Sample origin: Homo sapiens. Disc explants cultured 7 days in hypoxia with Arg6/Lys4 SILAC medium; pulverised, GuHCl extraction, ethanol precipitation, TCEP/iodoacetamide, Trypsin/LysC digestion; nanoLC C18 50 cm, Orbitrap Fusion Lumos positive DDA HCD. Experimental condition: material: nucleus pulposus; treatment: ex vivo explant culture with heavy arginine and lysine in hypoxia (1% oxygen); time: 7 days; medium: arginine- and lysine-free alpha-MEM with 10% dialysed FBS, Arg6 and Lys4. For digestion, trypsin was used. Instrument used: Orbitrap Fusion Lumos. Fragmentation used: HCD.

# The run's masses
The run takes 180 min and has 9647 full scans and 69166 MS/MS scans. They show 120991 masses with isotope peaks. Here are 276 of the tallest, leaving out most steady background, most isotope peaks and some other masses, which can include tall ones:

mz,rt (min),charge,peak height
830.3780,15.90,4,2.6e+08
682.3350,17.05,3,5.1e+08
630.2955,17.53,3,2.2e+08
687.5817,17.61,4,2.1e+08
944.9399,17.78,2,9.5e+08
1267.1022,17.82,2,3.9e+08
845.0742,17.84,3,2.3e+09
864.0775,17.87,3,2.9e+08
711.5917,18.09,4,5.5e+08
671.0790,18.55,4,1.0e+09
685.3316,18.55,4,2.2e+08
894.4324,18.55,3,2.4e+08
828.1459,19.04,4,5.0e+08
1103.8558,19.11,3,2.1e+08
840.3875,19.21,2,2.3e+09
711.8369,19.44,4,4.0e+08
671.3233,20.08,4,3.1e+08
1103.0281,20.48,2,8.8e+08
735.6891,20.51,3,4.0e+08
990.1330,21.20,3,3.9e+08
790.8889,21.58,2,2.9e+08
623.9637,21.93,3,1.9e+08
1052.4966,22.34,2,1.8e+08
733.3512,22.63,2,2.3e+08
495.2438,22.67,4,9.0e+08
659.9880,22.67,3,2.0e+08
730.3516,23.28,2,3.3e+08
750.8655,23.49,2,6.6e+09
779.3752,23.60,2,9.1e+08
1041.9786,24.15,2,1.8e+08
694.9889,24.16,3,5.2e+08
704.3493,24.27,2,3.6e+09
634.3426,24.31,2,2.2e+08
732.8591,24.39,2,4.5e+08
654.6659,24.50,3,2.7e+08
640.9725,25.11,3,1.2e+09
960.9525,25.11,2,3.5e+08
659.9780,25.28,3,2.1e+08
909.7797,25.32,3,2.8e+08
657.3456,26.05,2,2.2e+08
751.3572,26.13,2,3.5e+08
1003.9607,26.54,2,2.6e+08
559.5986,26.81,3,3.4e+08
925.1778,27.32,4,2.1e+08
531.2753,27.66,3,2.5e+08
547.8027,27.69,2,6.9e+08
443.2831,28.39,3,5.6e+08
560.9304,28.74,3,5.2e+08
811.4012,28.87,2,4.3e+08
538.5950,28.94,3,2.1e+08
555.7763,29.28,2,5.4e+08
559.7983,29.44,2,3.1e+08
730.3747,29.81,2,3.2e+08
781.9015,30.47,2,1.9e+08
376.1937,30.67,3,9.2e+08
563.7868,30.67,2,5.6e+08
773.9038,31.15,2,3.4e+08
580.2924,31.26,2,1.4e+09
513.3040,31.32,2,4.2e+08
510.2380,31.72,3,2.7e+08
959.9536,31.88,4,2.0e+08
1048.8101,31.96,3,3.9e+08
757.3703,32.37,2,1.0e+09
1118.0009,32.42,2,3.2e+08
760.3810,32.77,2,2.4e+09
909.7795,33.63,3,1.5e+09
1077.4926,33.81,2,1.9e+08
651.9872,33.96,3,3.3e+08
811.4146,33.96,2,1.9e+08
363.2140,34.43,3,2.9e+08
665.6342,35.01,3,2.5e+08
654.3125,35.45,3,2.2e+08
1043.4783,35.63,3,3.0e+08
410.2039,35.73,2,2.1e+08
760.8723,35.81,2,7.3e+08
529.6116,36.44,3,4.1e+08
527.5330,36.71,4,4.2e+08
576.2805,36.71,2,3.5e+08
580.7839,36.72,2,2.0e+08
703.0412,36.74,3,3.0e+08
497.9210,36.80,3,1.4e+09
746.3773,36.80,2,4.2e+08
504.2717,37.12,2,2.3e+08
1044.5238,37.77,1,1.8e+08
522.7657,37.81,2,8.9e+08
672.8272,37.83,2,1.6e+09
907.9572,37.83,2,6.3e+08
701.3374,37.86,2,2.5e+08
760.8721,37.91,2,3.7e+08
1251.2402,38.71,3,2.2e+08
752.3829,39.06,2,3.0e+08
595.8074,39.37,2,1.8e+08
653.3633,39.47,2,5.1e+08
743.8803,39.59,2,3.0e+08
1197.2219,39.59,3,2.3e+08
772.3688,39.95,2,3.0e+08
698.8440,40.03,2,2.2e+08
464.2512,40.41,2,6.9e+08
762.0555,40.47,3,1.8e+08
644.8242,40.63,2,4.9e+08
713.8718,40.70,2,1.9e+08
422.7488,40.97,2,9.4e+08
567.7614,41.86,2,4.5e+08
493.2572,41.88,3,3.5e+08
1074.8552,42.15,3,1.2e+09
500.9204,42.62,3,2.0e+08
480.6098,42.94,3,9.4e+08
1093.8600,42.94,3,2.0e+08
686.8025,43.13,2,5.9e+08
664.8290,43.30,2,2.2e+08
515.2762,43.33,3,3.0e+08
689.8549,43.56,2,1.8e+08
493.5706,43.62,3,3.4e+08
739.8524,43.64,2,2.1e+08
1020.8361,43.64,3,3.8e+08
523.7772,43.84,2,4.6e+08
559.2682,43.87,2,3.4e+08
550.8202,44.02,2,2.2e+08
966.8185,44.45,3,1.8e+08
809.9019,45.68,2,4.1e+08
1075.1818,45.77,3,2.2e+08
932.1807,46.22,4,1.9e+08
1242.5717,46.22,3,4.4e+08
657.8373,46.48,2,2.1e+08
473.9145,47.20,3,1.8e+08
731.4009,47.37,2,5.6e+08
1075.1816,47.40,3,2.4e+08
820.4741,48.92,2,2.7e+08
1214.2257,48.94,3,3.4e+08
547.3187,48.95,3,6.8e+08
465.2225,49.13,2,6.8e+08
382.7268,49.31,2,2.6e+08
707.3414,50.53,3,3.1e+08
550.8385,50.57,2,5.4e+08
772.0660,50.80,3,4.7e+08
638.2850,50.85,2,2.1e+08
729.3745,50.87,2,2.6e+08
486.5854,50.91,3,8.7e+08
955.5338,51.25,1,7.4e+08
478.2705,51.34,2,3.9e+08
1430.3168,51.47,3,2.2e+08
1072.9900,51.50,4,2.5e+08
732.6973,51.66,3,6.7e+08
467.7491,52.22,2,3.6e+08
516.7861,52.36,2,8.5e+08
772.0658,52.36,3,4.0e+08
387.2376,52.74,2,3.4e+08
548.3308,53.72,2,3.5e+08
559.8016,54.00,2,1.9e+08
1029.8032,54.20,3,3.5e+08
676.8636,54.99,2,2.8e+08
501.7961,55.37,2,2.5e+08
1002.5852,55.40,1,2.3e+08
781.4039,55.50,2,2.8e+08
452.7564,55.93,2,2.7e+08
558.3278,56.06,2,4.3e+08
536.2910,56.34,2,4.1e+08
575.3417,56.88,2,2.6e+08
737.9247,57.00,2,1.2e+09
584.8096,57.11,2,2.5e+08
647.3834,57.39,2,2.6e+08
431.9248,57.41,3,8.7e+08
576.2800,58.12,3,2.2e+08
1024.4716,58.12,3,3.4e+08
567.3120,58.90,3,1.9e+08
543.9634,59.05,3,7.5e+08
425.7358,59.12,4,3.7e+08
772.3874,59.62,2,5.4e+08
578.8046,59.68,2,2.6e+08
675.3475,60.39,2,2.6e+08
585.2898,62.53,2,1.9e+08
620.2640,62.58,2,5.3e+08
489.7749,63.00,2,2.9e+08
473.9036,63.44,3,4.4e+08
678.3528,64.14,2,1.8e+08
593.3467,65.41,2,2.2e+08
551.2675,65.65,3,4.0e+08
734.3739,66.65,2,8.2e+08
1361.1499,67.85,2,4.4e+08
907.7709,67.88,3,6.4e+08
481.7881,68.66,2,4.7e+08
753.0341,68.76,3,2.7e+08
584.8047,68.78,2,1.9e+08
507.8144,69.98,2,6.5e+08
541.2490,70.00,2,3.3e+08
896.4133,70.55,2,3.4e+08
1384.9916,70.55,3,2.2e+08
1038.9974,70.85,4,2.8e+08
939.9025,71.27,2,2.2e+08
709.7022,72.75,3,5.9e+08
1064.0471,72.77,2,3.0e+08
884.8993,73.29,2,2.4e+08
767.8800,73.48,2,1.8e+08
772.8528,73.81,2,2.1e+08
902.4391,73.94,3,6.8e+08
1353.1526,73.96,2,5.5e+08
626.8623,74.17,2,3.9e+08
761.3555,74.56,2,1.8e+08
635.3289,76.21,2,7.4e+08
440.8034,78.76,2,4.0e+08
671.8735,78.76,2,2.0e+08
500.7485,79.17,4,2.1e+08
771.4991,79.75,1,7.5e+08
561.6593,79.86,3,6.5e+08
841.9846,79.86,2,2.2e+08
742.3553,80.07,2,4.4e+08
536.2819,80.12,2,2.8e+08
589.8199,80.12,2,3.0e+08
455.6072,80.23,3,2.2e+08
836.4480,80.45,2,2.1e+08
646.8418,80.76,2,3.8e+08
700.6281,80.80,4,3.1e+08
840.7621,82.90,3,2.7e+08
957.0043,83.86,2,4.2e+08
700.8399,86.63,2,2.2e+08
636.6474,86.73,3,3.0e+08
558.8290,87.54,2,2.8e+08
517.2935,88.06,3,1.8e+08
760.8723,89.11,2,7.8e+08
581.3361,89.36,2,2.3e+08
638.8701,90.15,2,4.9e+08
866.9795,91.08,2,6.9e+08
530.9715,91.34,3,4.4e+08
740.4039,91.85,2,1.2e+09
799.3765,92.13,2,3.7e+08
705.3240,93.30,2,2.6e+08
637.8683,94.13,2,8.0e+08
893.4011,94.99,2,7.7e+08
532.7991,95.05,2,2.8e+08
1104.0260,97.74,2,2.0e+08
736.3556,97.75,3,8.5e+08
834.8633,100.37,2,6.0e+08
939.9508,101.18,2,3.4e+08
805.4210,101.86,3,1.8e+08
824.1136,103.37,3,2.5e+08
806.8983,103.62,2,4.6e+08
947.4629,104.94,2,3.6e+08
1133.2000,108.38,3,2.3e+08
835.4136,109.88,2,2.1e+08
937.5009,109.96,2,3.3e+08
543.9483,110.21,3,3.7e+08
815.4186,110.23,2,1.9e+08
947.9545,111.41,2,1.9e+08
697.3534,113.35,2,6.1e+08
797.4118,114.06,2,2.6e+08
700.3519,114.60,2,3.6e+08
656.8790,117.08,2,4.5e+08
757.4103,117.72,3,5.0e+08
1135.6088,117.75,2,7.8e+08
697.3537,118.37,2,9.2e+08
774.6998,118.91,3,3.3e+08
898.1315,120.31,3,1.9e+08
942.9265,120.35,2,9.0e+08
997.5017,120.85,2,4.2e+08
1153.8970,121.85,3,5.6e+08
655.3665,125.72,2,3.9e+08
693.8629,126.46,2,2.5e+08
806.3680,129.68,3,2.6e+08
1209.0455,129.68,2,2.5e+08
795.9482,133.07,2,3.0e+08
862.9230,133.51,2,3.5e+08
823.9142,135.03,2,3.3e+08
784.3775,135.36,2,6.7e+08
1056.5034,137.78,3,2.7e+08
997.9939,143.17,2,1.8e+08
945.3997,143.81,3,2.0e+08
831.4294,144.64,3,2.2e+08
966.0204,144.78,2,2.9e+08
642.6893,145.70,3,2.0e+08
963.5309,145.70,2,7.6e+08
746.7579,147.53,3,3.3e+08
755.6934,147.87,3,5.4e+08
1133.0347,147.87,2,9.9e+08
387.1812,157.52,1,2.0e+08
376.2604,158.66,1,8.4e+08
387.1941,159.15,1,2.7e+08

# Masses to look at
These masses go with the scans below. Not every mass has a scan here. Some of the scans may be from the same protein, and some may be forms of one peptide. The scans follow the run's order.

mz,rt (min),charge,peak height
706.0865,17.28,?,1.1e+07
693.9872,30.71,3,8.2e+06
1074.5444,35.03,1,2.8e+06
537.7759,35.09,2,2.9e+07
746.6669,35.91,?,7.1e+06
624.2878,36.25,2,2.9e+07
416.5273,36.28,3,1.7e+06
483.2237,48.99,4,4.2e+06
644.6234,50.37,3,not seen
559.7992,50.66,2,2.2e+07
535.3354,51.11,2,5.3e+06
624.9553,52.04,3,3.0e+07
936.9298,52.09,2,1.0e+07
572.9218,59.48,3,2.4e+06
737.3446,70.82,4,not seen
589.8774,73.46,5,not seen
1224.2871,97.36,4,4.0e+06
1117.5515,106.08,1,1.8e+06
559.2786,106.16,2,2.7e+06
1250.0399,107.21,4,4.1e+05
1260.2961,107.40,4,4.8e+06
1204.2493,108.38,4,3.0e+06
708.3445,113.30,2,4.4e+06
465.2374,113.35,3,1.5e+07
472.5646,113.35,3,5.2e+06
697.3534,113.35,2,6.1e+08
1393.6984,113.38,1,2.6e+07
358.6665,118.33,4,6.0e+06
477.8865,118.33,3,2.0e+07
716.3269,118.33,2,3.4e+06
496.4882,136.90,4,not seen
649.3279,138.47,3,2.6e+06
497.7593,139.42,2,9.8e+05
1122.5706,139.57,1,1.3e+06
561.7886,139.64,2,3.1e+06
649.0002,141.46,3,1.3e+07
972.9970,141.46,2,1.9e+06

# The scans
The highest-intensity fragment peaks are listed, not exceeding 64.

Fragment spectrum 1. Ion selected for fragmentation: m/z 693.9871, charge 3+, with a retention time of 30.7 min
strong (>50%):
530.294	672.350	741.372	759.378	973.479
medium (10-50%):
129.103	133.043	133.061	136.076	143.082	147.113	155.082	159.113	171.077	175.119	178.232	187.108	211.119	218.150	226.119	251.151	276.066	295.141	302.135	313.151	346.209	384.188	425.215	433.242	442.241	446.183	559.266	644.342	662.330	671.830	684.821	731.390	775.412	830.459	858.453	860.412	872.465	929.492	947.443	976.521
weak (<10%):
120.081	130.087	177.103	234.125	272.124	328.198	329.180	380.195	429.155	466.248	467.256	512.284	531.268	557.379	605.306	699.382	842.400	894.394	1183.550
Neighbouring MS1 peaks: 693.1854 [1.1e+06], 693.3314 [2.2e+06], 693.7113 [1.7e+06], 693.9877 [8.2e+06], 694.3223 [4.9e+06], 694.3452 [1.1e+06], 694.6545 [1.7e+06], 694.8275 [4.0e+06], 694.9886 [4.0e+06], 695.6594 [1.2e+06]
Ranked matches:
#1 C[+57.0215]REILSVDC[+57.0215]STN[+0.9840]NPSQAK [highly likely]
#2 C[+57.0215]REILSVDC[+57.0215]STNN[+0.9840]PSQAK [less likely]
The peaks do not settle the modification site.
Source protein: Clusterin (CLU, P10909)
Labelled peaks (first sequence): y(1)-H2O+ at 129.103 | y(1)-NH3+ at 130.087 | a(1)+ at 133.043 | y(1)+ at 147.113 | internal SV-CO at 159.113 | internal SV at 187.108 | y(2)+ at 218.150 | internal DC[+57.0215] at 276.066 | internal PSQ-H2O at 295.141 | internal SVD at 302.135 | internal PSQ at 313.151 | y(3)-H2O+ at 328.198 | y(3)-NH3+ at 329.180 | y(3)+ at 346.209 | b(6)++ at 380.195 | internal PSQA at 384.188 | b(3)-NH3+ at 429.155 | y(4)+ at 433.242 | b(3)+ at 446.183 | y(5)-H2O+ at 512.284 | y(5)+ at 530.294 | a(4)+ at 531.268 | b(4)+ at 559.266 | y(6)+ at 644.342 | b(5)+ at 672.350 | a(6)+ at 731.390 | b(6)-H2O+ at 741.372 | b(6)+ at 759.378 | a(7)+ at 830.459 | y(8)-H2O+ at 842.400 | b(7)+ at 858.453 | y(8)+ at 860.412 | y(9)+ at 947.443 | b(8)+ at 973.479

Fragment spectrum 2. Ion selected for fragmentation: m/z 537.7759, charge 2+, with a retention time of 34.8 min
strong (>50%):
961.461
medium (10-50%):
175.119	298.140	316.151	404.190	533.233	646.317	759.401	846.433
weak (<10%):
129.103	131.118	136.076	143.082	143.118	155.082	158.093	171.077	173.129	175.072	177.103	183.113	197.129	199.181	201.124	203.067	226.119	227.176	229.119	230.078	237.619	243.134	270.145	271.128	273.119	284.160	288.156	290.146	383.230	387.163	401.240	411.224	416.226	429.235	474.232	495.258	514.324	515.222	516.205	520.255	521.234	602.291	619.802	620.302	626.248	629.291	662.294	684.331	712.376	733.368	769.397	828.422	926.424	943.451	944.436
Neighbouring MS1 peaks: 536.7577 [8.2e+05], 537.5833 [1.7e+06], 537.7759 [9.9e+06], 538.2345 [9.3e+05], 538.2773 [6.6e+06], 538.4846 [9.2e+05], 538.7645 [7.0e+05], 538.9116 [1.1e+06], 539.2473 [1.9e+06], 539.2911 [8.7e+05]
Ranked matches:
#1 IDSLLENDR [almost certain]
Source protein: Clusterin (CLU, P10909)
Labelled peaks: y(1)-NH3+ at 158.093 | internal DS-CO at 175.072 | y(1)+ at 175.119 | internal LL-CO at 199.181 | a(2)+ at 201.124 | internal DS at 203.067 | internal LL at 227.176 | b(2)+ at 229.119 | internal ND at 230.078 | internal LE at 243.134 | y(2)-NH3+ at 273.119 | a(3)+ at 288.156 | y(2)+ at 290.146 | b(3)-H2O+ at 298.140 | b(3)+ at 316.151 | y(3)-NH3+ at 387.163 | a(4)+ at 401.240 | y(3)+ at 404.190 | b(4)-H2O+ at 411.224 | b(4)+ at 429.235 | y(4)-H2O+ at 515.222 | y(4)-NH3+ at 516.205 | y(4)+ at 533.233 | y(5)-NH3+ at 629.291 | y(5)+ at 646.317 | y(6)+ at 759.401 | y(7)-H2O+ at 828.422 | y(7)+ at 846.433 | y(8)-H2O+ at 943.451 | y(8)-NH3+ at 944.436 | y(8)+ at 961.461

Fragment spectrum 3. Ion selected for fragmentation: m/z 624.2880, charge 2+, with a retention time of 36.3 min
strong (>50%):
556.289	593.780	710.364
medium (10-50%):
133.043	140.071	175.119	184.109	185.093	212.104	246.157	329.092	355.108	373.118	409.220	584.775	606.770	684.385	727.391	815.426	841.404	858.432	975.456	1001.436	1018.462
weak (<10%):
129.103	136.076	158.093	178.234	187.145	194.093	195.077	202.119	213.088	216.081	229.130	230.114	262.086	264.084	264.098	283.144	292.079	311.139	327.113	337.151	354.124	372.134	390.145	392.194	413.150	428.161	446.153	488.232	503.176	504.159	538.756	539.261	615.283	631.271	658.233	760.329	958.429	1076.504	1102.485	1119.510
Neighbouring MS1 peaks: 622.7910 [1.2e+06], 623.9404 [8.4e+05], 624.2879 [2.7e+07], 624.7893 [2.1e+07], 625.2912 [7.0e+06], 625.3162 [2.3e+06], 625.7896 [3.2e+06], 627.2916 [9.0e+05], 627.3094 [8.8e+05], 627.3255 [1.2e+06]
Ranked matches:
#1 QTC[+57.0215]MK[+43.0058]FYAR [highly likely]
Source protein: Clusterin (CLU, P10909)
Labelled peaks: immonium C(cam) at 133.043 | immonium Y at 136.076 | y(1)-NH3+ at 158.093 | y(1)+ at 175.119 | a(2)+ at 202.119 | b(2)-H2O+ at 212.104 | b(2)-NH3+ at 213.088 | y(2)-NH3+ at 229.130 | b(2)+ at 230.114 | y(2)+ at 246.157 | internal TC[+57.0215] at 262.086 | internal C[+57.0215]M-CO at 264.084 | internal FY-CO at 283.144 | internal C[+57.0215]M at 292.079 | internal FY at 311.139 | b(3)-H2O+ at 372.134 | b(3)-NH3+ at 373.118 | b(3)+ at 390.145 | y(3)-NH3+ at 392.194 | y(3)+ at 409.220 | b(4)-H2O+ at 503.176 | b(4)-NH3+ at 504.159 | y(4)-NH3+ at 539.261 | y(4)+ at 556.289 | parent-H2O++ at 615.283 | y(5)-NH3+ at 710.364 | y(5)+ at 727.391 | y(6)-NH3+ at 841.404 | y(6)+ at 858.432 | y(7)-NH3+ at 1001.436 | y(7)+ at 1018.462 | y(8)-NH3+ at 1102.485 | y(8)+ at 1119.510

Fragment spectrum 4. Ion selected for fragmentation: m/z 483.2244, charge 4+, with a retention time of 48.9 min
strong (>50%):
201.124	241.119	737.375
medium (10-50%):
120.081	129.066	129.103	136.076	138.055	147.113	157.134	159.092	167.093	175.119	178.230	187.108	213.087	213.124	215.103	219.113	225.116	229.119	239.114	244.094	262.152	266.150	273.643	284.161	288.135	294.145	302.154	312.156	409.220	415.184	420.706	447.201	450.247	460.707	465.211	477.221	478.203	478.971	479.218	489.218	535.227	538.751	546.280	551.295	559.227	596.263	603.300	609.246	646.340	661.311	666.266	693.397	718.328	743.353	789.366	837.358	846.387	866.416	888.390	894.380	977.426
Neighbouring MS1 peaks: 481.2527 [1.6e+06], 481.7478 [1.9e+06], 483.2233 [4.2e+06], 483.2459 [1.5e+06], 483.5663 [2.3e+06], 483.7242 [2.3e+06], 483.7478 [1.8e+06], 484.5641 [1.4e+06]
Ranked matches:
#1 QQTHMLDVM[+57.0215]QDHFSR [about even]
#2 QQTHMLDVMQDH[+57.0215]FSR [less likely]
#3 QQTHMLDVMQD[+57.0215]HFSR [less likely]
The peaks do not settle the modification site.
Source protein: Clusterin (CLU, P10909), if the peptide is right
Labelled peaks (first sequence): immonium F at 120.081 | y(1)+ at 175.119 | b(2)-H2O+ at 239.114 | y(2)+ at 262.152 | y(4)++ at 273.643 | y(3)+ at 409.220 | b(4)-NH3+ at 478.203 | parent-NH3++++ at 478.971 | y(11)+++ at 479.218 | y(7)++ at 489.218 | y(8)++ at 538.751 | y(4)+ at 546.280 | y(9)++ at 596.263 | b(5)-NH3+ at 609.246 | y(5)+ at 661.311 | y(11)++ at 718.328 | y(6)+ at 789.366 | b(7)-NH3+ at 837.358 | y(7)+ at 977.426

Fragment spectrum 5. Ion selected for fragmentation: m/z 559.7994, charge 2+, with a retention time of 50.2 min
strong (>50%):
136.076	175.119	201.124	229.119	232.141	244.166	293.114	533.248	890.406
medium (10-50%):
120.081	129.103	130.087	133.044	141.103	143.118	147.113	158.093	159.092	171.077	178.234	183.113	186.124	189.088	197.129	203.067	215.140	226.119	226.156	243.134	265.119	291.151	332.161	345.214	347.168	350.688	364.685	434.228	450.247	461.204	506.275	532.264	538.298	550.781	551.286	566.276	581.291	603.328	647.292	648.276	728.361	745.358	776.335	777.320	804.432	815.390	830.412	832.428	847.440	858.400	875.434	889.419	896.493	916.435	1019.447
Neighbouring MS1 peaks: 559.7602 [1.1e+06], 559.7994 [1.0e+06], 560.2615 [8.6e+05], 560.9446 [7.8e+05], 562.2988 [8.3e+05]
Ranked matches:
#1 [+43.0058]-RPHFFFPK [about even]
Source protein: Clusterin (CLU, P10909), if the peptide is right
Labelled peaks: immonium F at 120.081 | y(1)-H2O+ at 129.103 | y(1)-NH3+ at 130.087 | y(1)+ at 147.113 | y(2)-H2O+ at 226.156 | y(2)+ at 244.166 | b(4)++ at 291.151 | b(5)++ at 364.685 | b(3)+ at 434.228 | y(4)+ at 538.298 | parent-NH3++ at 551.286 | b(4)+ at 581.291 | b(5)+ at 728.361 | a(6)+ at 847.440 | b(6)-NH3+ at 858.400 | b(6)+ at 875.434

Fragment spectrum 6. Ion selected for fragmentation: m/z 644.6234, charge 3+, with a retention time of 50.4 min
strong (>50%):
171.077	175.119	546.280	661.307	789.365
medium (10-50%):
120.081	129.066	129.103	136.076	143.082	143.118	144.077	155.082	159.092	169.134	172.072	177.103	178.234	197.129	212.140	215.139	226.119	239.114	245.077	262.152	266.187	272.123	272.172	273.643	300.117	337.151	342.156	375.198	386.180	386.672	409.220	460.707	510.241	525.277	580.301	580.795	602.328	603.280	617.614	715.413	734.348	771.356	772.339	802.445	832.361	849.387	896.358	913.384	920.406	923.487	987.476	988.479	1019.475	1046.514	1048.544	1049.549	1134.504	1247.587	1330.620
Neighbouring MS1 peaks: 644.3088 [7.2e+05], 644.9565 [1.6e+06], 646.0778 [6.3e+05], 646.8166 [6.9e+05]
Ranked matches:
#1 [+43.0058]-QQTHM[+15.9949]LDVMQDHFSR [about even]
Source protein: Clusterin (CLU, P10909), if the peptide is right
Labelled peaks: immonium F at 120.081 | a(1)+ at 144.077 | b(1)+ at 172.072 | y(1)+ at 175.119 | internal TH at 239.114 | y(2)+ at 262.152 | y(4)++ at 273.643 | y(6)-H2O++ at 386.180 | y(6)-NH3++ at 386.672 | y(3)+ at 409.220 | y(7)++ at 460.707 | y(8)++ at 510.241 | y(4)+ at 546.280 | y(5)+ at 661.307 | y(6)-H2O+ at 771.356 | y(6)-NH3+ at 772.339 | y(6)+ at 789.365 | b(7)-CH4SO+ at 849.387 | b(7)-NH3+ at 896.358 | b(7)+ at 913.384 | y(7)+ at 920.406 | y(8)+ at 1019.475 | y(9)+ at 1134.504 | y(10)+ at 1247.587 | y(11)-CH4SO+ at 1330.620

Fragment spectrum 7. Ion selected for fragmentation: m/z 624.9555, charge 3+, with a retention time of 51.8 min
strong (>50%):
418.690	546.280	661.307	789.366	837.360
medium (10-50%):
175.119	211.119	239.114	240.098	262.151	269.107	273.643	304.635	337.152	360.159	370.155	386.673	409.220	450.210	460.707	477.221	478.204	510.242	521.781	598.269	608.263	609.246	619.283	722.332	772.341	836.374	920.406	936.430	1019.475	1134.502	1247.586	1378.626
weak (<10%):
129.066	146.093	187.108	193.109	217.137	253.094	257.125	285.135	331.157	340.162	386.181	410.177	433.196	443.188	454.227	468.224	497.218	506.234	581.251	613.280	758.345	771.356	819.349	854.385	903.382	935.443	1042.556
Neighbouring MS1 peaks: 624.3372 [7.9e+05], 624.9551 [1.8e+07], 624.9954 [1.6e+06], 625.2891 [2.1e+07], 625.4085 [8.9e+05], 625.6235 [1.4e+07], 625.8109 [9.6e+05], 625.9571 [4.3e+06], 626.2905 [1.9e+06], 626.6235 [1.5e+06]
Ranked matches:
#1 QQTHMLDVMQDHFSR [almost certain]
Source protein: Clusterin (CLU, P10909)
Labelled peaks: y(1)+ at 175.119 | b(2)-H2O+ at 239.114 | b(2)-NH3+ at 240.098 | internal DH at 253.094 | b(2)+ at 257.125 | y(2)+ at 262.151 | internal HM at 269.107 | y(4)++ at 273.643 | internal HF at 285.135 | b(5)-H2O++ at 304.635 | y(5)++ at 331.157 | b(3)-H2O+ at 340.162 | internal MLD at 360.159 | internal THM at 370.155 | y(6)-H2O++ at 386.181 | y(6)-NH3++ at 386.673 | y(3)+ at 409.220 | b(7)-H2O++ at 418.690 | y(7)++ at 460.707 | b(8)-H2O++ at 468.224 | b(4)-NH3+ at 478.204 | internal HMLD at 497.218 | y(8)++ at 510.242 | y(4)+ at 546.280 | b(10)-NH3++ at 598.269 | b(5)-H2O+ at 608.263 | b(5)-NH3+ at 609.246 | parent-NH3+++ at 619.283 | y(5)+ at 661.307 | b(6)-NH3+ at 722.332 | y(12)++ at 758.345 | y(6)-H2O+ at 771.356 | y(6)-NH3+ at 772.341 | y(6)+ at 789.366 | b(7)-H2O+ at 836.374 | b(7)-NH3+ at 837.360 | b(7)+ at 854.385 | y(7)-NH3+ at 903.382 | y(7)+ at 920.406 | b(8)-H2O+ at 935.443 | b(8)-NH3+ at 936.430 | y(8)+ at 1019.475 | y(9)+ at 1134.502 | y(10)+ at 1247.586 | y(11)+ at 1378.626

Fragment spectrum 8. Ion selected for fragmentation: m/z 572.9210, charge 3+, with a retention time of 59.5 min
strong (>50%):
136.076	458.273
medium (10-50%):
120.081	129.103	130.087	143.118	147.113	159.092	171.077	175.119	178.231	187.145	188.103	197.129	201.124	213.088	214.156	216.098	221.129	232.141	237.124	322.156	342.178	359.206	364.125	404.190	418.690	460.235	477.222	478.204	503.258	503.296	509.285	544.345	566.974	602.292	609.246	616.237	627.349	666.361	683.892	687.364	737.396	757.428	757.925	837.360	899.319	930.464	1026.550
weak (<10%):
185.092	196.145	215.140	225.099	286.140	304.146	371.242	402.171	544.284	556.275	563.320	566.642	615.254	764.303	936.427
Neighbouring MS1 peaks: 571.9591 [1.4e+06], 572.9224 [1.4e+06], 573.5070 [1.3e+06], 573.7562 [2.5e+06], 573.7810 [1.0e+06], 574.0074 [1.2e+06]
Ranked matches:
#1 QQTHMLDVMQDHFS [about even]
Source protein: Clusterin (CLU, P10909), if the peptide is right
Labelled peaks: immonium F at 120.081 | b(7)-H2O++ at 418.690 | b(8)++ at 477.222 | b(4)-NH3+ at 478.204 | b(5)-NH3+ at 609.246 | y(5)-H2O+ at 615.254 | y(5)-NH3+ at 616.237 | y(6)+ at 764.303 | b(7)-NH3+ at 837.360 | b(8)-NH3+ at 936.427

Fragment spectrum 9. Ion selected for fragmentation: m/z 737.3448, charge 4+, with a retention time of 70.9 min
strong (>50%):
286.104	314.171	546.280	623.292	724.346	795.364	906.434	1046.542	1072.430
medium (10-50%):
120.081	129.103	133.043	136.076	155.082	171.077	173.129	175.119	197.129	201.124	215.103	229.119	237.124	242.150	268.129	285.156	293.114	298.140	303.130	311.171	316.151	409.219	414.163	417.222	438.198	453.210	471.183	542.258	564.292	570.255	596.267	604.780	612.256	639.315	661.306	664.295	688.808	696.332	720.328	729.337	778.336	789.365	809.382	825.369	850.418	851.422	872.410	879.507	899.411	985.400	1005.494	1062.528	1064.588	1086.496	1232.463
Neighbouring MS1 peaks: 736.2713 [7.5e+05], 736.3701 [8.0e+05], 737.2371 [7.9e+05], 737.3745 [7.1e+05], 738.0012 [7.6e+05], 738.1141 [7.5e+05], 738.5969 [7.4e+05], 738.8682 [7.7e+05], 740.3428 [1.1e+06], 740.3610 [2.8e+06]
Ranked matches:
#1 IDSLLEN[+0.9840]DRQQTHMLDVM[+15.9949]QDHFSR picked at isotope +1 [more likely than not]
#2 IDSLLENDRQ[+0.9840]QTHMLDVM[+15.9949]QDHFSR picked at isotope +1 [less likely]
Source protein: Clusterin (CLU, P10909)
Labelled peaks (first sequence): immonium F at 120.081 | y(1)+ at 175.119 | a(2)+ at 201.124 | b(2)+ at 229.119 | b(3)-H2O+ at 298.140 | b(3)+ at 316.151 | y(3)+ at 409.219 | y(4)+ at 546.280 | y(10)-H2O++ at 623.292 | y(5)+ at 661.306 | y(11)-H2O++ at 688.808 | y(6)+ at 789.365 | b(17)++ at 1005.494 | y(9)-CH4SO+ at 1086.496

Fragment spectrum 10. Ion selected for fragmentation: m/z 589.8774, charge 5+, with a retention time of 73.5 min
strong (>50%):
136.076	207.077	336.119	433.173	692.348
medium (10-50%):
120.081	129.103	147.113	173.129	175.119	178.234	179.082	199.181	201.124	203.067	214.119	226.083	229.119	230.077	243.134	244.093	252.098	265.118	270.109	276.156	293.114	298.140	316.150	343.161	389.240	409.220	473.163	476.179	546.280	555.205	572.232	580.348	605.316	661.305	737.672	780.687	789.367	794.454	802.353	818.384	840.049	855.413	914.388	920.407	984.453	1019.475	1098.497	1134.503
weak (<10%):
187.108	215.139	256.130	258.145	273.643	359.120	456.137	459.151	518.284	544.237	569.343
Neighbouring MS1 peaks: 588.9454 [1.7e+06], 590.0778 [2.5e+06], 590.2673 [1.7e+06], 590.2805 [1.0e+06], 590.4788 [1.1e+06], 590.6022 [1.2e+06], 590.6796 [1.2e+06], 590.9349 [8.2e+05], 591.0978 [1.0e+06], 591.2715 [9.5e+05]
Ranked matches:
#1 IDSLLEN[+0.9840]DRQQTHM[+15.9949]LDVMQDHFSR [less likely]
#2 IDSLLENDRQQ[+0.9840]THM[+15.9949]LDVMQDHFSR [less likely]
#3 IDSLLENDRQ[+0.9840]QTHM[+15.9949]LDVMQDHFSR [less likely]
The peaks do not settle the modification site.
Source protein: Clusterin (CLU, P10909), if the peptide is right
Labelled peaks (first sequence): immonium F at 120.081 | y(1)+ at 175.119 | a(2)+ at 201.124 | b(2)+ at 229.119 | y(4)++ at 273.643 | b(3)-H2O+ at 298.140 | b(3)+ at 316.150 | y(3)+ at 409.220 | y(4)+ at 546.280 | y(5)+ at 661.305 | y(6)+ at 789.367 | y(7)+ at 920.407 | y(8)+ at 1019.475 | y(9)+ at 1134.503

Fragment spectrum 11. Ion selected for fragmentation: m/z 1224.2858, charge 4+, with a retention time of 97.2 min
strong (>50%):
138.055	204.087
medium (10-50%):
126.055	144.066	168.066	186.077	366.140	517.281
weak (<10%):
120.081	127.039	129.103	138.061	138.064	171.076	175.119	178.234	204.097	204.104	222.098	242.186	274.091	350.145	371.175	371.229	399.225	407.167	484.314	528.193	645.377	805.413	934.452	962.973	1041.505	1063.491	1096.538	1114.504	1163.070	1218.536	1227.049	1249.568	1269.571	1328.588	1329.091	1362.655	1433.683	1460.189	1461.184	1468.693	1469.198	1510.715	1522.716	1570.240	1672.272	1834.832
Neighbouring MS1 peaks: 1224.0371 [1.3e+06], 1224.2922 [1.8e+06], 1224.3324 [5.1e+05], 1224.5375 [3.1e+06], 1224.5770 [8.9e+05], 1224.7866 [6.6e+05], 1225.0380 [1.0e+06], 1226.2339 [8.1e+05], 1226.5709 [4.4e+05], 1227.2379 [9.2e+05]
Ranked matches:
#1 LKELPGVC[+57.0215]NETMMALWEEC[+57.0215]KPC[+57.0215]LK plus an N-glycan near 1956 Da; its composition is open, taking the precursor as the M+2 isotope peak [highly likely]
Source protein: Clusterin (CLU, P10909)
Labelled peaks: y(1)-H2O+ at 129.103 | HexNAc fragment oxonium at 138.055 | HexNAc fragment oxonium at 144.066 | HexNAc-2H2O oxonium at 168.066 | HexNAc-H2O oxonium at 186.077 | HexNAc oxonium at 204.087 | b(2)+ at 242.186 | HexHexNAc oxonium at 366.140 | internal PC[+57.0215]L at 371.175 | b(3)+ at 371.229 | b(4)+ at 484.314 | y(4)+ at 517.281 | Hex2HexNAc oxonium at 528.193 | y(5)+ at 645.377 | y(6)+ at 805.413 | y(7)+ at 934.452 | y(8)+ at 1063.491 | y(20)-NH3++ at 1218.536 | y(20)++ at 1227.049 | y(9)+ at 1249.568 | y(10)+ at 1362.655 | y(11)+ at 1433.683 | Y0++ at 1468.693 | Y0++ isotope at 1469.198 | Y1++ at 1570.240

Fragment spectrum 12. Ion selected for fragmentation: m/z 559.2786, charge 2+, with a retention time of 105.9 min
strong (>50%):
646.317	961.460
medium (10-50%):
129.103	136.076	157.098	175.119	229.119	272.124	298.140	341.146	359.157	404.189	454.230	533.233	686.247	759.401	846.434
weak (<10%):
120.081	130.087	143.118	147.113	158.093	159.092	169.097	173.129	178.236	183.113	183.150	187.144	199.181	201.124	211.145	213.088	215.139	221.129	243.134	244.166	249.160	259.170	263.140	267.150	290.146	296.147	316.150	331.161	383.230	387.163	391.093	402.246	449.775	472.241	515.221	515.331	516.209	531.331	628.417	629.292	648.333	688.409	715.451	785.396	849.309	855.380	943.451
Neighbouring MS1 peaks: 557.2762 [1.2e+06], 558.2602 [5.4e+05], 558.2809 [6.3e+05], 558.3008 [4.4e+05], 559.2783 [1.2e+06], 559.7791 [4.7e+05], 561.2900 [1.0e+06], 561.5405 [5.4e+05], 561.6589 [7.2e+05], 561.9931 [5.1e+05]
Relative to scan 2, the neutral mass is about 43.01 Da heavier. Shared peaks include scan 2's y(1)+, y(2)+, y(3)+, y(4)+, y(5)+, y(6)+, y(7)+ and y(8)+. Moved by the same mass: that scan's b(2)+ to 272.124, b(3)+ to 359.157, b(4)+ to 472.241.
Ranked matches:
#1 [+43.0058]-IDSLLENDR [highly likely]
Source protein: Clusterin (CLU, P10909)
Labelled peaks: a(1)+ at 129.103 | b(1)+ at 157.098 | y(1)-NH3+ at 158.093 | internal SL-CO at 173.129 | y(1)+ at 175.119 | internal SL-H2O at 183.113 | internal SL at 201.124 | internal LE-CO at 215.139 | internal LE at 243.134 | b(2)+ at 272.124 | y(2)+ at 290.146 | internal DSL-H2O at 298.140 | internal DSL at 316.150 | a(3)+ at 331.161 | b(3)-H2O+ at 341.146 | b(3)+ at 359.157 | y(3)-NH3+ at 387.163 | y(3)+ at 404.189 | b(4)-H2O+ at 454.230 | b(4)+ at 472.241 | y(4)-H2O+ at 515.221 | y(4)-NH3+ at 516.209 | y(4)+ at 533.233 | y(5)-NH3+ at 629.292 | y(5)+ at 646.317 | y(6)+ at 759.401 | y(7)+ at 846.434 | y(8)+ at 961.460

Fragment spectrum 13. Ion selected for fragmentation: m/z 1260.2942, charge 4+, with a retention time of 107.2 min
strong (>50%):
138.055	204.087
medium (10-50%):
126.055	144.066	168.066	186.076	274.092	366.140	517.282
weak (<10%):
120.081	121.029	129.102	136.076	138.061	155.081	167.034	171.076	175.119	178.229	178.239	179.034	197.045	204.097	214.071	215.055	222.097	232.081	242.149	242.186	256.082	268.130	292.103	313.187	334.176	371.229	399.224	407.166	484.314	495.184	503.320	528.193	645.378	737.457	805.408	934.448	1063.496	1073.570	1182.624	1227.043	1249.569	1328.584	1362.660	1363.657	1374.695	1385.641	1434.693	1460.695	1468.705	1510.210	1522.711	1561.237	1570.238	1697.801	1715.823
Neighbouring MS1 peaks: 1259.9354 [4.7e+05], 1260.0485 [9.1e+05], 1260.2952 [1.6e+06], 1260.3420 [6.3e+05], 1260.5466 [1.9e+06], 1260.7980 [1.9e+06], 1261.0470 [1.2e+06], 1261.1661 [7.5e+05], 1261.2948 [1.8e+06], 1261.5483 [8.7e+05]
Ranked matches:
#1 LKELPGVC[+57.0215]NETMMALWEEC[+57.0215]KPC[+57.0215]LK with an N-glycan of about 2102 Da, composition not settled [highly likely]
Source protein: Clusterin (CLU, P10909)
Labelled peaks: y(1)-H2O+ at 129.102 | HexNAc fragment oxonium at 138.055 | HexNAc fragment oxonium at 144.066 | internal PG at 155.081 | HexNAc-2H2O oxonium at 168.066 | HexNAc-H2O oxonium at 186.076 | HexNAc oxonium at 204.087 | b(2)+ at 242.186 | HexHexNAc oxonium at 366.140 | b(3)+ at 371.229 | b(4)+ at 484.314 | y(4)+ at 517.282 | Hex2HexNAc oxonium at 528.193 | y(5)+ at 645.378 | b(7)+ at 737.457 | y(6)+ at 805.408 | y(7)+ at 934.448 | y(8)+ at 1063.496 | y(20)++ at 1227.043 | y(9)+ at 1249.569 | y(10)+ at 1362.660 | y(10)+ isotope at 1363.657 | Y0++ at 1468.705 | Y1++ at 1570.238

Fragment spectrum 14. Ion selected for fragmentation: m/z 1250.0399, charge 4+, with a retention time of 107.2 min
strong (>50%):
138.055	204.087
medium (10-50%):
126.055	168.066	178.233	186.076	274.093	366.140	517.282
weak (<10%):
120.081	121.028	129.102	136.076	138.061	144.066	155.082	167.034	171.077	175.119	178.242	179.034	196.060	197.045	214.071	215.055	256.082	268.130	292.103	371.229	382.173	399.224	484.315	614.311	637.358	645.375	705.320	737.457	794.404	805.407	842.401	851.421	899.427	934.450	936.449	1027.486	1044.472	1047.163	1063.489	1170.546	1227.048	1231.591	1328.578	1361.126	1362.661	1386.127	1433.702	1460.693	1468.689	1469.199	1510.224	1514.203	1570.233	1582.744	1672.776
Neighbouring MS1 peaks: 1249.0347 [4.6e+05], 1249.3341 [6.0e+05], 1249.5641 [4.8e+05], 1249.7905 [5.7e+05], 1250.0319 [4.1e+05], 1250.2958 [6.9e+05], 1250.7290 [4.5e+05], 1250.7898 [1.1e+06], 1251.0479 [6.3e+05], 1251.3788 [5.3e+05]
Ranked matches:
#1 LKELPGVC[+57.0215]NETMMALWEEC[+57.0215]KPC[+57.0215]LK carrying about 2061 Da of N-glycan of unsettled composition [highly likely]
Source protein: Clusterin (CLU, P10909)
Labelled peaks: y(1)-H2O+ at 129.102 | HexNAc fragment oxonium at 138.055 | HexNAc fragment oxonium at 144.066 | internal PG at 155.082 | HexNAc-2H2O oxonium at 168.066 | HexNAc-H2O oxonium at 186.076 | HexNAc oxonium at 204.087 | HexHexNAc oxonium at 366.140 | b(3)+ at 371.229 | b(4)+ at 484.315 | y(4)+ at 517.282 | y(5)+ at 645.375 | b(7)+ at 737.457 | y(6)+ at 805.407 | y(7)+ at 934.450 | Y1+++ at 1047.163 | y(8)+ at 1063.489 | y(20)++ at 1227.048 | y(10)+ at 1362.661 | y(11)+ at 1433.702 | Y0++ at 1468.689 | Y0++ isotope at 1469.199 | Y1++ at 1570.233

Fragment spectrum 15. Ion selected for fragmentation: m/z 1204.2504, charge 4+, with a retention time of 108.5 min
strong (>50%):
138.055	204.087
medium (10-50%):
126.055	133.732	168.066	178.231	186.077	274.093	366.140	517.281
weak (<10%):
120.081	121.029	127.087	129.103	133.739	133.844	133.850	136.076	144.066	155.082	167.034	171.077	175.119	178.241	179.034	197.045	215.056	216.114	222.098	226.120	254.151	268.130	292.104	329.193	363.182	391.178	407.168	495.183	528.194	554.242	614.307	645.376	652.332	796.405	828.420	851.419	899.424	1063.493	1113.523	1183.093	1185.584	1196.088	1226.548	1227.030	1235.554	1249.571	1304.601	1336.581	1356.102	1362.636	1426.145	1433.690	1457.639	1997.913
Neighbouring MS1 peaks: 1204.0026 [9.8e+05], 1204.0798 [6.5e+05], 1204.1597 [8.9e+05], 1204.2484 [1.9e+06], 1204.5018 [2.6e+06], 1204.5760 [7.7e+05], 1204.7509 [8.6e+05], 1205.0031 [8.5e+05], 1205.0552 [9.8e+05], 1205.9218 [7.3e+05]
Ranked matches:
#1 ELPGVC[+57.0215]NETM[+15.9949]MALWEEC[+57.0215]KPC[+57.0215]LK with an N-glycan of about 2102 Da, composition not settled, taking the precursor as the M+1 isotope peak [highly likely]
Source protein: Clusterin (CLU, P10909)
Labelled peaks: internal PG-CO at 127.087 | y(1)-H2O+ at 129.103 | HexNAc fragment oxonium at 138.055 | HexNAc fragment oxonium at 144.066 | internal PG at 155.082 | HexNAc-2H2O oxonium at 168.066 | HexNAc-H2O oxonium at 186.077 | HexNAc oxonium at 204.087 | internal PGV at 254.151 | HexHexNAc oxonium at 366.140 | y(4)+ at 517.281 | Hex2HexNAc oxonium at 528.194 | y(5)+ at 645.376 | y(8)+ at 1063.493 | y(9)+ at 1249.571 | Y0++ at 1356.102 | y(11)+ at 1433.690 | Y1++ at 1457.639

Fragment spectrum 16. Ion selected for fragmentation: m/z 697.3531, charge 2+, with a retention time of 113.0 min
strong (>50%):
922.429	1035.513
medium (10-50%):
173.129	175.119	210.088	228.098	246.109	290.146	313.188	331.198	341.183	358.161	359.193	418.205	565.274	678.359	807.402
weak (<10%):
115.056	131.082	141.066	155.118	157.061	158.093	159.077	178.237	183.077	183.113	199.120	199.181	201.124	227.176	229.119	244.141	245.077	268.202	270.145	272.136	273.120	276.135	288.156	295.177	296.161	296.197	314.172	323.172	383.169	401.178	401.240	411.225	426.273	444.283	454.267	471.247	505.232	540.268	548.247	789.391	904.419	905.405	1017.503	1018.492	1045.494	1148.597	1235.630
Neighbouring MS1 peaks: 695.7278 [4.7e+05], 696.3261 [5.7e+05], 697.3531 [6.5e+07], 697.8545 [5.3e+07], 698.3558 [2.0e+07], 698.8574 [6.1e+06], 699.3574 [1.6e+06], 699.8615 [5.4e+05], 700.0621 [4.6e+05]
Ranked matches:
#1 ASSIIDELFQDR [almost certain]
Source protein: Clusterin (CLU, P10909)
Labelled peaks: a(2)+ at 131.082 | b(2)-H2O+ at 141.066 | y(1)-NH3+ at 158.093 | b(2)+ at 159.077 | internal SI-CO at 173.129 | y(1)+ at 175.119 | internal SI-H2O at 183.113 | internal II-CO at 199.181 | internal SI at 201.124 | internal II at 227.176 | b(3)-H2O+ at 228.098 | internal ID at 229.119 | internal DE at 245.077 | b(3)+ at 246.109 | internal SSI-H2O at 270.145 | y(2)-H2O+ at 272.136 | y(2)-NH3+ at 273.120 | internal FQ at 276.135 | internal SSI at 288.156 | y(2)+ at 290.146 | a(4)+ at 331.198 | b(4)-H2O+ at 341.183 | internal IDE at 358.161 | b(4)+ at 359.193 | y(3)-NH3+ at 401.178 | internal SSII at 401.240 | y(3)+ at 418.205 | b(5)-H2O+ at 454.267 | internal IIDE at 471.247 | internal DELF at 505.232 | y(4)-NH3+ at 548.247 | y(4)+ at 565.274 | y(5)+ at 678.359 | y(6)-H2O+ at 789.391 | y(6)+ at 807.402 | y(7)-H2O+ at 904.419 | y(7)-NH3+ at 905.405 | y(7)+ at 922.429 | y(8)-H2O+ at 1017.503 | y(8)-NH3+ at 1018.492 | y(8)+ at 1035.513 | y(9)+ at 1148.597 | y(10)+ at 1235.630

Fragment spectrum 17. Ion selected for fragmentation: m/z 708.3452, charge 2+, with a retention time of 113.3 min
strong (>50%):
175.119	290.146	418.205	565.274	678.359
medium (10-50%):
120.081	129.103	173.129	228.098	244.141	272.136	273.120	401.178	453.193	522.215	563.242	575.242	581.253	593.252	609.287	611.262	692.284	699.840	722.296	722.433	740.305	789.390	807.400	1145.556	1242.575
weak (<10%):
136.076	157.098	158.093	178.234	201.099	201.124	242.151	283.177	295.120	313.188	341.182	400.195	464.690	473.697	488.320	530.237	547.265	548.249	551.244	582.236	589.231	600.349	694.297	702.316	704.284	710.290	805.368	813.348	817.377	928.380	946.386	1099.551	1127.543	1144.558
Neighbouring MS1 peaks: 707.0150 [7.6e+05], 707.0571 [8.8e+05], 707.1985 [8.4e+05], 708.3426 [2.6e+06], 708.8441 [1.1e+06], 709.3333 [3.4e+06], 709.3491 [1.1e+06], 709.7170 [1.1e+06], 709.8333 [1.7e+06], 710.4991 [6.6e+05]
Against scan 16, the neutral mass is about 21.98 Da heavier. Recurring here: scan 16's y(1)+, y(2)+, y(3)+, y(4)+, y(5)+ and y(6)+.
Ranked matches:
#1 ASSIIDELFQDR with a sodium ion in place of a proton (+21.982 Da) (unlocalised) [highly likely]
Source protein: Clusterin (CLU, P10909)
Labelled peaks: immonium F at 120.081 | y(1)-NH3+ at 158.093 | internal SI-CO at 173.129 | y(1)+ at 175.119 | internal SI at 201.124 | b(3)-H2O+ at 228.098 | y(2)-H2O+ at 272.136 | y(2)-NH3+ at 273.120 | y(2)+ at 290.146 | b(4)-H2O+ at 341.182 | y(3)-H2O+ at 400.195 | y(3)-NH3+ at 401.178 | y(3)+ at 418.205 | y(4)-H2O+ at 547.265 | y(4)-NH3+ at 548.249 | y(4)+ at 565.274 | b(6)+ at 609.287 | y(5)+ at 678.359 | y(6)-H2O+ at 789.390 | y(6)+ at 807.400

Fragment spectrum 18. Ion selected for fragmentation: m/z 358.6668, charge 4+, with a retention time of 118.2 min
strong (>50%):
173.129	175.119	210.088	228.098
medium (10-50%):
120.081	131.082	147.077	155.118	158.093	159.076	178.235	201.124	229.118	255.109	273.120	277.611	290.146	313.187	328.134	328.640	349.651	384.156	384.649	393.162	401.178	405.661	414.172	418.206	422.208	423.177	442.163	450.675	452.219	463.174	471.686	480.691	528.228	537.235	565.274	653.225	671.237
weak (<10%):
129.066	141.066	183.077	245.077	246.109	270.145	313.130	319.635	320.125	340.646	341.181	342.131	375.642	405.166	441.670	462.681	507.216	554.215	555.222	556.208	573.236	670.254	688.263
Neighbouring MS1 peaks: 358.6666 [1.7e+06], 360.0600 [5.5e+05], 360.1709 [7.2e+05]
Relative to scan 16, the neutral mass is about 37.95 Da heavier. Recurring here: that scan's b(2)+, b(3)+, y(1)+, y(2)+, y(3)+ and y(4)+.
Ranked matches:
#1 ASSIIDELFQDR, carrying a calcium ion in place of two protons (+37.947 Da) at an undetermined site [highly likely]
Source protein: Clusterin (CLU, P10909)
Labelled peaks: immonium F at 120.081 | a(2)+ at 131.082 | b(2)-H2O+ at 141.066 | y(1)-NH3+ at 158.093 | b(2)+ at 159.076 | internal SI-CO at 173.129 | y(1)+ at 175.119 | internal SI at 201.124 | b(3)-H2O+ at 228.098 | internal ID at 229.118 | b(3)+ at 246.109 | y(2)-NH3+ at 273.120 | y(2)+ at 290.146 | b(4)-H2O+ at 341.181 | y(3)-NH3+ at 401.178 | y(6)-H2O++ at 414.172 | y(3)+ at 418.206 | y(6)++ at 423.177 | y(7)-H2O++ at 471.686 | y(7)++ at 480.691 | y(8)-H2O++ at 528.228 | y(8)++ at 537.235 | internal E[+37.9469]LFQ at 556.208 | y(4)+ at 565.274

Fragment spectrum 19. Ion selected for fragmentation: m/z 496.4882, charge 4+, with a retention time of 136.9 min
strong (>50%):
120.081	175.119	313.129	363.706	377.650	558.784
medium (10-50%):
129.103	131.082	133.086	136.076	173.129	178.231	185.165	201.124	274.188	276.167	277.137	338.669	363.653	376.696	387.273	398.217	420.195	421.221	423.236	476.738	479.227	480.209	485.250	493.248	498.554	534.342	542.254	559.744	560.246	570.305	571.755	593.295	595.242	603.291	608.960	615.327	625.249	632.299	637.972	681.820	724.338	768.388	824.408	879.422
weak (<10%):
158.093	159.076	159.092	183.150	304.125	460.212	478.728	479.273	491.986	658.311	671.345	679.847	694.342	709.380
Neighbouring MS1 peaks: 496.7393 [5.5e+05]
Ranked matches:
#1 ASSIIDELFQDRFFTR plus a calcium ion in place of two protons (+37.947 Da), site not determined [highly likely]
Source protein: Clusterin (CLU, P10909)
Labelled peaks: immonium F at 120.081 | a(2)+ at 131.082 | y(1)-NH3+ at 158.093 | b(2)+ at 159.076 | internal SI-CO at 173.129 | y(1)+ at 175.119 | internal SI at 201.124 | y(2)+ at 276.167 | y(5)++ at 363.706 | y(6)++ at 421.221 | y(3)+ at 423.236 | y(7)-NH3++ at 476.738 | y(15)++++ at 478.728 | y(7)++ at 485.250 | parent-H2O++++ at 491.986 | y(12)+++ at 542.254 | y(8)++ at 558.784 | y(4)+ at 570.305 | y(14)+++ at 608.960 | y(9)++ at 615.327 | b(6)+ at 625.249 | y(15)+++ at 637.972 | y(10)++ at 679.847 | y(5)-NH3+ at 709.380 | y(6)-NH3+ at 824.408

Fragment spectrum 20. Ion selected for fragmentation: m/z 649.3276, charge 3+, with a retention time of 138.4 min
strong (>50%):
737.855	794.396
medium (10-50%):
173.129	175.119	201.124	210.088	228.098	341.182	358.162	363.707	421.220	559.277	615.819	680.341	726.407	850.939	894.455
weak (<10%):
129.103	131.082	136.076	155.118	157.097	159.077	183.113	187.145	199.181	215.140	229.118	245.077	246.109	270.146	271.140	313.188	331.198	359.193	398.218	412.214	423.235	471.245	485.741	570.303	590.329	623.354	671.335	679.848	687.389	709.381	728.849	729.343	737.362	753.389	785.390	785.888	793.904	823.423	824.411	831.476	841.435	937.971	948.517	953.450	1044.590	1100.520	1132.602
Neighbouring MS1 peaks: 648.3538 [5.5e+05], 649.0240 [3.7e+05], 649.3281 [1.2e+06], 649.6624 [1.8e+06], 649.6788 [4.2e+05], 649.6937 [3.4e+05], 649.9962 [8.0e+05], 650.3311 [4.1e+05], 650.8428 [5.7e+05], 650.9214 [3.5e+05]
Against scan 19, this peptide measures about 36.96 Da lighter. Recurring here: that scan's b(2)+, y(1)+, y(3)+, y(4)+, y(5)++ and y(6)++.
Ranked matches:
#1 ASSIIDELFQ[+0.9840]DRFFTR [almost certain]
Source protein: Clusterin (CLU, P10909)
Labelled peaks: a(2)+ at 131.082 | b(2)+ at 159.077 | internal SI-CO at 173.129 | y(1)+ at 175.119 | internal SI-H2O at 183.113 | internal SI at 201.124 | b(3)-H2O+ at 228.098 | internal ID at 229.118 | internal DE at 245.077 | b(3)+ at 246.109 | a(4)+ at 331.198 | b(4)-H2O+ at 341.182 | internal IDE at 358.162 | b(4)+ at 359.193 | y(5)++ at 363.707 | y(6)-H2O++ at 412.214 | y(6)++ at 421.220 | y(3)+ at 423.235 | internal IIDE at 471.245 | y(7)++ at 485.741 | y(8)++ at 559.277 | y(4)+ at 570.303 | y(9)++ at 615.819 | y(10)-H2O++ at 671.335 | y(10)++ at 680.341 | y(5)-NH3+ at 709.381 | y(5)+ at 726.407 | y(11)-H2O++ at 728.849 | y(11)-NH3++ at 729.343 | y(11)++ at 737.855 | y(12)-H2O++ at 785.390 | y(12)-NH3++ at 785.888 | y(12)++ at 794.396 | y(6)-H2O+ at 823.423 | y(6)-NH3+ at 824.411 | y(6)+ at 841.435 | y(13)++ at 850.939 | y(14)++ at 894.455 | y(15)++ at 937.971 | y(7)-NH3+ at 953.450 | y(8)-NH3+ at 1100.520

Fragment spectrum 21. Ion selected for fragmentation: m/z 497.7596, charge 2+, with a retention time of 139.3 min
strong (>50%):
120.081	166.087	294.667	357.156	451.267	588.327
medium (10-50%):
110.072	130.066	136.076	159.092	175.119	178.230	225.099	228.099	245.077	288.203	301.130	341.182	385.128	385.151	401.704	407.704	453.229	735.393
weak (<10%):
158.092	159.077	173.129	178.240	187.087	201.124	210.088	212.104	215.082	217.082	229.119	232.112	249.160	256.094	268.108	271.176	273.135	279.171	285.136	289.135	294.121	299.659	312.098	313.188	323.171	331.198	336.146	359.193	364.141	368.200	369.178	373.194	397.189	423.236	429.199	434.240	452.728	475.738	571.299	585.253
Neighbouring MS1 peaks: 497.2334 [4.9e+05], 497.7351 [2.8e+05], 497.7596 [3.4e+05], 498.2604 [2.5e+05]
Relative to scan 16, the neutral mass is about 399.19 Da lighter. The peaks in common include that scan's b(2)+ and b(4)+. Moved by the same mass: scan 16's y(4)+ to 166.087 (y(1)+ here), y(5)+ to 279.171 (y(2)+ here).
Ranked matches:
#1 ASSIIDELF [more likely than not]
Source protein: Clusterin (CLU, P10909), if the peptide is right
Labelled peaks: immonium F at 120.081 | b(2)+ at 159.077 | y(1)+ at 166.087 | b(3)-H2O+ at 228.099 | y(2)+ at 279.171 | a(4)+ at 331.198 | b(4)-H2O+ at 341.182 | b(4)+ at 359.193

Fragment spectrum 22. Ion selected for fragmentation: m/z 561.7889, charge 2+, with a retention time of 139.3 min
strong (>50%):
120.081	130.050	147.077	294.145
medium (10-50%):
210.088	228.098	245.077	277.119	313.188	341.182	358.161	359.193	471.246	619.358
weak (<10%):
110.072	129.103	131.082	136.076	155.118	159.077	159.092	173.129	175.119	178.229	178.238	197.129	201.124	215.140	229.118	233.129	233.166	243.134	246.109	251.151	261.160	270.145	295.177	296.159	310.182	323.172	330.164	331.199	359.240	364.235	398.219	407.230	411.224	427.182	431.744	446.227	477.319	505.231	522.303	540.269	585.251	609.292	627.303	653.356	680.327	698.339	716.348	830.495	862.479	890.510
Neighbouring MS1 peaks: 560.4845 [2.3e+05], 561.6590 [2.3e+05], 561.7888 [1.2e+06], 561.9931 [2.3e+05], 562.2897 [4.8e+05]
Against scan 16, this peptide measures about 271.13 Da lighter. Recurring here: scan 16's b(2)+, b(3)+ and b(4)+. Shifted by that mass: that scan's y(3)+ to 147.077 (y(1)+ here), y(4)+ to 294.145 (y(2)+ here), y(5)+ to 407.230 (y(3)+ here).
Ranked matches:
#1 ASSIIDELFQ [almost certain]
Source protein: Clusterin (CLU, P10909)
Labelled peaks: immonium F at 120.081 | y(1)-NH3+ at 130.050 | a(2)+ at 131.082 | y(1)+ at 147.077 | b(2)+ at 159.077 | internal SI-CO at 173.129 | internal SI at 201.124 | internal EL-CO at 215.140 | b(3)-H2O+ at 228.098 | internal ID at 229.118 | internal LF-CO at 233.166 | internal EL at 243.134 | internal DE at 245.077 | b(3)+ at 246.109 | internal LF at 261.160 | y(2)-NH3+ at 277.119 | y(2)+ at 294.145 | a(4)+ at 331.199 | b(4)-H2O+ at 341.182 | internal IDE at 358.161 | b(4)+ at 359.193 | y(3)+ at 407.230 | internal IIDE at 471.246 | internal DELF at 505.231 | b(7)-H2O+ at 698.339 | b(7)+ at 716.348

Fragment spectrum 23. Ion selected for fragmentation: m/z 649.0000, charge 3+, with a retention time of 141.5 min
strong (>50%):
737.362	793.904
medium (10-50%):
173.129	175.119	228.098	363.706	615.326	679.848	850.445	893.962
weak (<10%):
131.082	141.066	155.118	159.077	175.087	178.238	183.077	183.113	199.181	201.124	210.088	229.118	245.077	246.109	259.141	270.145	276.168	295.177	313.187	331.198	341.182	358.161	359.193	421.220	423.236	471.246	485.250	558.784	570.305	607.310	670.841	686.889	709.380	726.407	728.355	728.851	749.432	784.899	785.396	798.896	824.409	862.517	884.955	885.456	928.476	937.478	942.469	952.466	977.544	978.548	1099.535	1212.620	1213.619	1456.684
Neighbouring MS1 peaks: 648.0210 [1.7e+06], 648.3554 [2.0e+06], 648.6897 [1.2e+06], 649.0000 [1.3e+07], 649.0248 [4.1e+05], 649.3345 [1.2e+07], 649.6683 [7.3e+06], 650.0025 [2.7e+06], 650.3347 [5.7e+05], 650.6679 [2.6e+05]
Compared with scan 20, this peptide measures about 0.98 Da lighter. The peaks in common include scan 20's b(3)+, b(4)+, y(1)+, y(3)+, y(4)+, y(5)+, y(5)++ and y(6)++. Moved by the same mass, divided by the ion's charge: that scan's y(7)++ to 485.250, y(8)++ to 558.784, y(9)++ to 615.326, y(10)++ to 679.848, y(11)++ to 737.362.
Ranked matches:
#1 ASSIIDELFQDRFFTR [almost certain]
Source protein: Clusterin (CLU, P10909)
Labelled peaks: a(2)+ at 131.082 | b(2)-H2O+ at 141.066 | b(2)+ at 159.077 | internal SI-CO at 173.129 | y(1)+ at 175.119 | internal SI-H2O at 183.113 | internal SI at 201.124 | b(3)-H2O+ at 228.098 | internal ID at 229.118 | internal DE at 245.077 | b(3)+ at 246.109 | y(2)-NH3+ at 259.141 | y(2)+ at 276.168 | a(4)+ at 331.198 | b(4)-H2O+ at 341.182 | internal IDE at 358.161 | b(4)+ at 359.193 | y(5)++ at 363.706 | y(6)++ at 421.220 | y(3)+ at 423.236 | internal IIDE at 471.246 | y(7)++ at 485.250 | y(8)++ at 558.784 | y(4)+ at 570.305 | y(9)++ at 615.326 | y(10)-H2O++ at 670.841 | y(10)++ at 679.848 | y(5)-NH3+ at 709.380 | y(5)+ at 726.407 | y(11)-H2O++ at 728.355 | y(11)-NH3++ at 728.851 | y(11)++ at 737.362 | y(12)-H2O++ at 784.899 | y(12)-NH3++ at 785.396 | y(12)++ at 793.904 | y(6)-NH3+ at 824.409 | y(13)++ at 850.445 | y(14)-H2O++ at 884.955 | y(14)-NH3++ at 885.456 | y(14)++ at 893.962 | y(15)-H2O++ at 928.476 | y(15)++ at 937.478 | y(7)-NH3+ at 952.466 | y(8)-NH3+ at 1099.535 | y(9)-NH3+ at 1212.620 | y(9)-NH3+ isotope at 1213.619 | y(11)-NH3+ at 1456.684

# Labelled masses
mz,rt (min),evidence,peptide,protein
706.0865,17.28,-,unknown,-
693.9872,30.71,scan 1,C[+57.0215]REILSVDC[+57.0215]STN[+0.9840]NPSQAK (site uncertain),CLU
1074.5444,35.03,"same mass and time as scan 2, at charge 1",IDSLLENDR,CLU
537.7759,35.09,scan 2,IDSLLENDR,CLU
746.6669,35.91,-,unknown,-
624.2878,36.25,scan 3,QTC[+57.0215]MK[+43.0058]FYAR,CLU
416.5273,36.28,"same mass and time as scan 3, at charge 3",QTC[+57.0215]MK[+43.0058]FYAR,CLU
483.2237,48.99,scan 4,QQTHMLDVM[+57.0215]QDHFSR (only a guess),"CLU, if the peptide is right"
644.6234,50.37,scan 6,[+43.0058]-QQTHM[+15.9949]LDVMQDHFSR (uncertain),"CLU, if the peptide is right"
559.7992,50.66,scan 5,[+43.0058]-RPHFFFPK (uncertain),"CLU, if the peptide is right"
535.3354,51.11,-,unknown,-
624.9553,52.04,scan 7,QQTHMLDVMQDHFSR,CLU
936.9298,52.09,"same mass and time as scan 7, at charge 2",QQTHMLDVMQDHFSR,CLU
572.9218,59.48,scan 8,QQTHMLDVMQDHFS (uncertain),"CLU, if the peptide is right"
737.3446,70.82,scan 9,IDSLLEN[+0.9840]DRQQTHMLDVM[+15.9949]QDHFSR picked at isotope +1 (uncertain),CLU
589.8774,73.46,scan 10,IDSLLEN[+0.9840]DRQQTHM[+15.9949]LDVMQDHFSR (only a guess),"CLU, if the peptide is right"
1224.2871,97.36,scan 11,"LKELPGVC[+57.0215]NETMMALWEEC[+57.0215]KPC[+57.0215]LK with an N-glycan of about 1956 Da, composition not settled, taking the precursor as the M+2 isotope peak",CLU
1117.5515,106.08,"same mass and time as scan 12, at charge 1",[+43.0058]-IDSLLENDR,CLU
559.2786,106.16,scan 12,[+43.0058]-IDSLLENDR,CLU
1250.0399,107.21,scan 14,"LKELPGVC[+57.0215]NETMMALWEEC[+57.0215]KPC[+57.0215]LK with an N-glycan of about 2061 Da, composition not settled",CLU
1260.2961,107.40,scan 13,LKELPGVC[+57.0215]NETMMALWEEC[+57.0215]KPC[+57.0215]LK plus an N-glycan near 2102 Da; its composition is open,CLU
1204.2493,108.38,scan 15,"ELPGVC[+57.0215]NETM[+15.9949]MALWEEC[+57.0215]KPC[+57.0215]LK, glycosylated (about 2102 Da of glycan, composition uncertain), taking the precursor as the M+1 isotope peak",CLU
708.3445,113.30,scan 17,"ASSIIDELFQDR plus a sodium ion in place of a proton (+21.982 Da), site not determined",CLU
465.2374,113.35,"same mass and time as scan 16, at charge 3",ASSIIDELFQDR,CLU
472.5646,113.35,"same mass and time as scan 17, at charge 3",ASSIIDELFQDR + a sodium ion in place of a proton (+21.982 Da) (site open),CLU
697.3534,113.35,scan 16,ASSIIDELFQDR,CLU
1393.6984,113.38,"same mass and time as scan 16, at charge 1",ASSIIDELFQDR,CLU
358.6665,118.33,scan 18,ASSIIDELFQDR with a calcium ion in place of two protons (+37.947 Da) (unlocalised),CLU
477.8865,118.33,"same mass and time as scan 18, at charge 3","ASSIIDELFQDR plus a calcium ion in place of two protons (+37.947 Da), site not determined",CLU
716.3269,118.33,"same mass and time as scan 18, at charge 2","ASSIIDELFQDR, carrying a calcium ion in place of two protons (+37.947 Da) at an undetermined site",CLU
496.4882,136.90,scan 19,"ASSIIDELFQDRFFTR plus a calcium ion in place of two protons (+37.947 Da), site not determined",CLU
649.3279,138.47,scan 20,ASSIIDELFQ[+0.9840]DRFFTR,CLU
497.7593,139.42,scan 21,ASSIIDELF (uncertain),"CLU, if the peptide is right"
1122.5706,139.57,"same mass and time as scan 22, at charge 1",ASSIIDELFQ,CLU
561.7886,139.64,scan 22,ASSIIDELFQ,CLU
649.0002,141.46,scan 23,ASSIIDELFQDRFFTR,CLU
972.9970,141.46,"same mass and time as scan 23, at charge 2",ASSIIDELFQDRFFTR,CLU

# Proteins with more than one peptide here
- Scans 1, 2, 3, 7, 9, 11, 12, 13, 14, 15, 16, 17, 18, 19, 20, 22 and 23: 10 peptides of Clusterin (CLU, P10909). These scans cover residues 95-127, 159-198 and 305-322 of its 449 residues. Scans 4, 5, 6, 8, 10 and 21 may belong here too.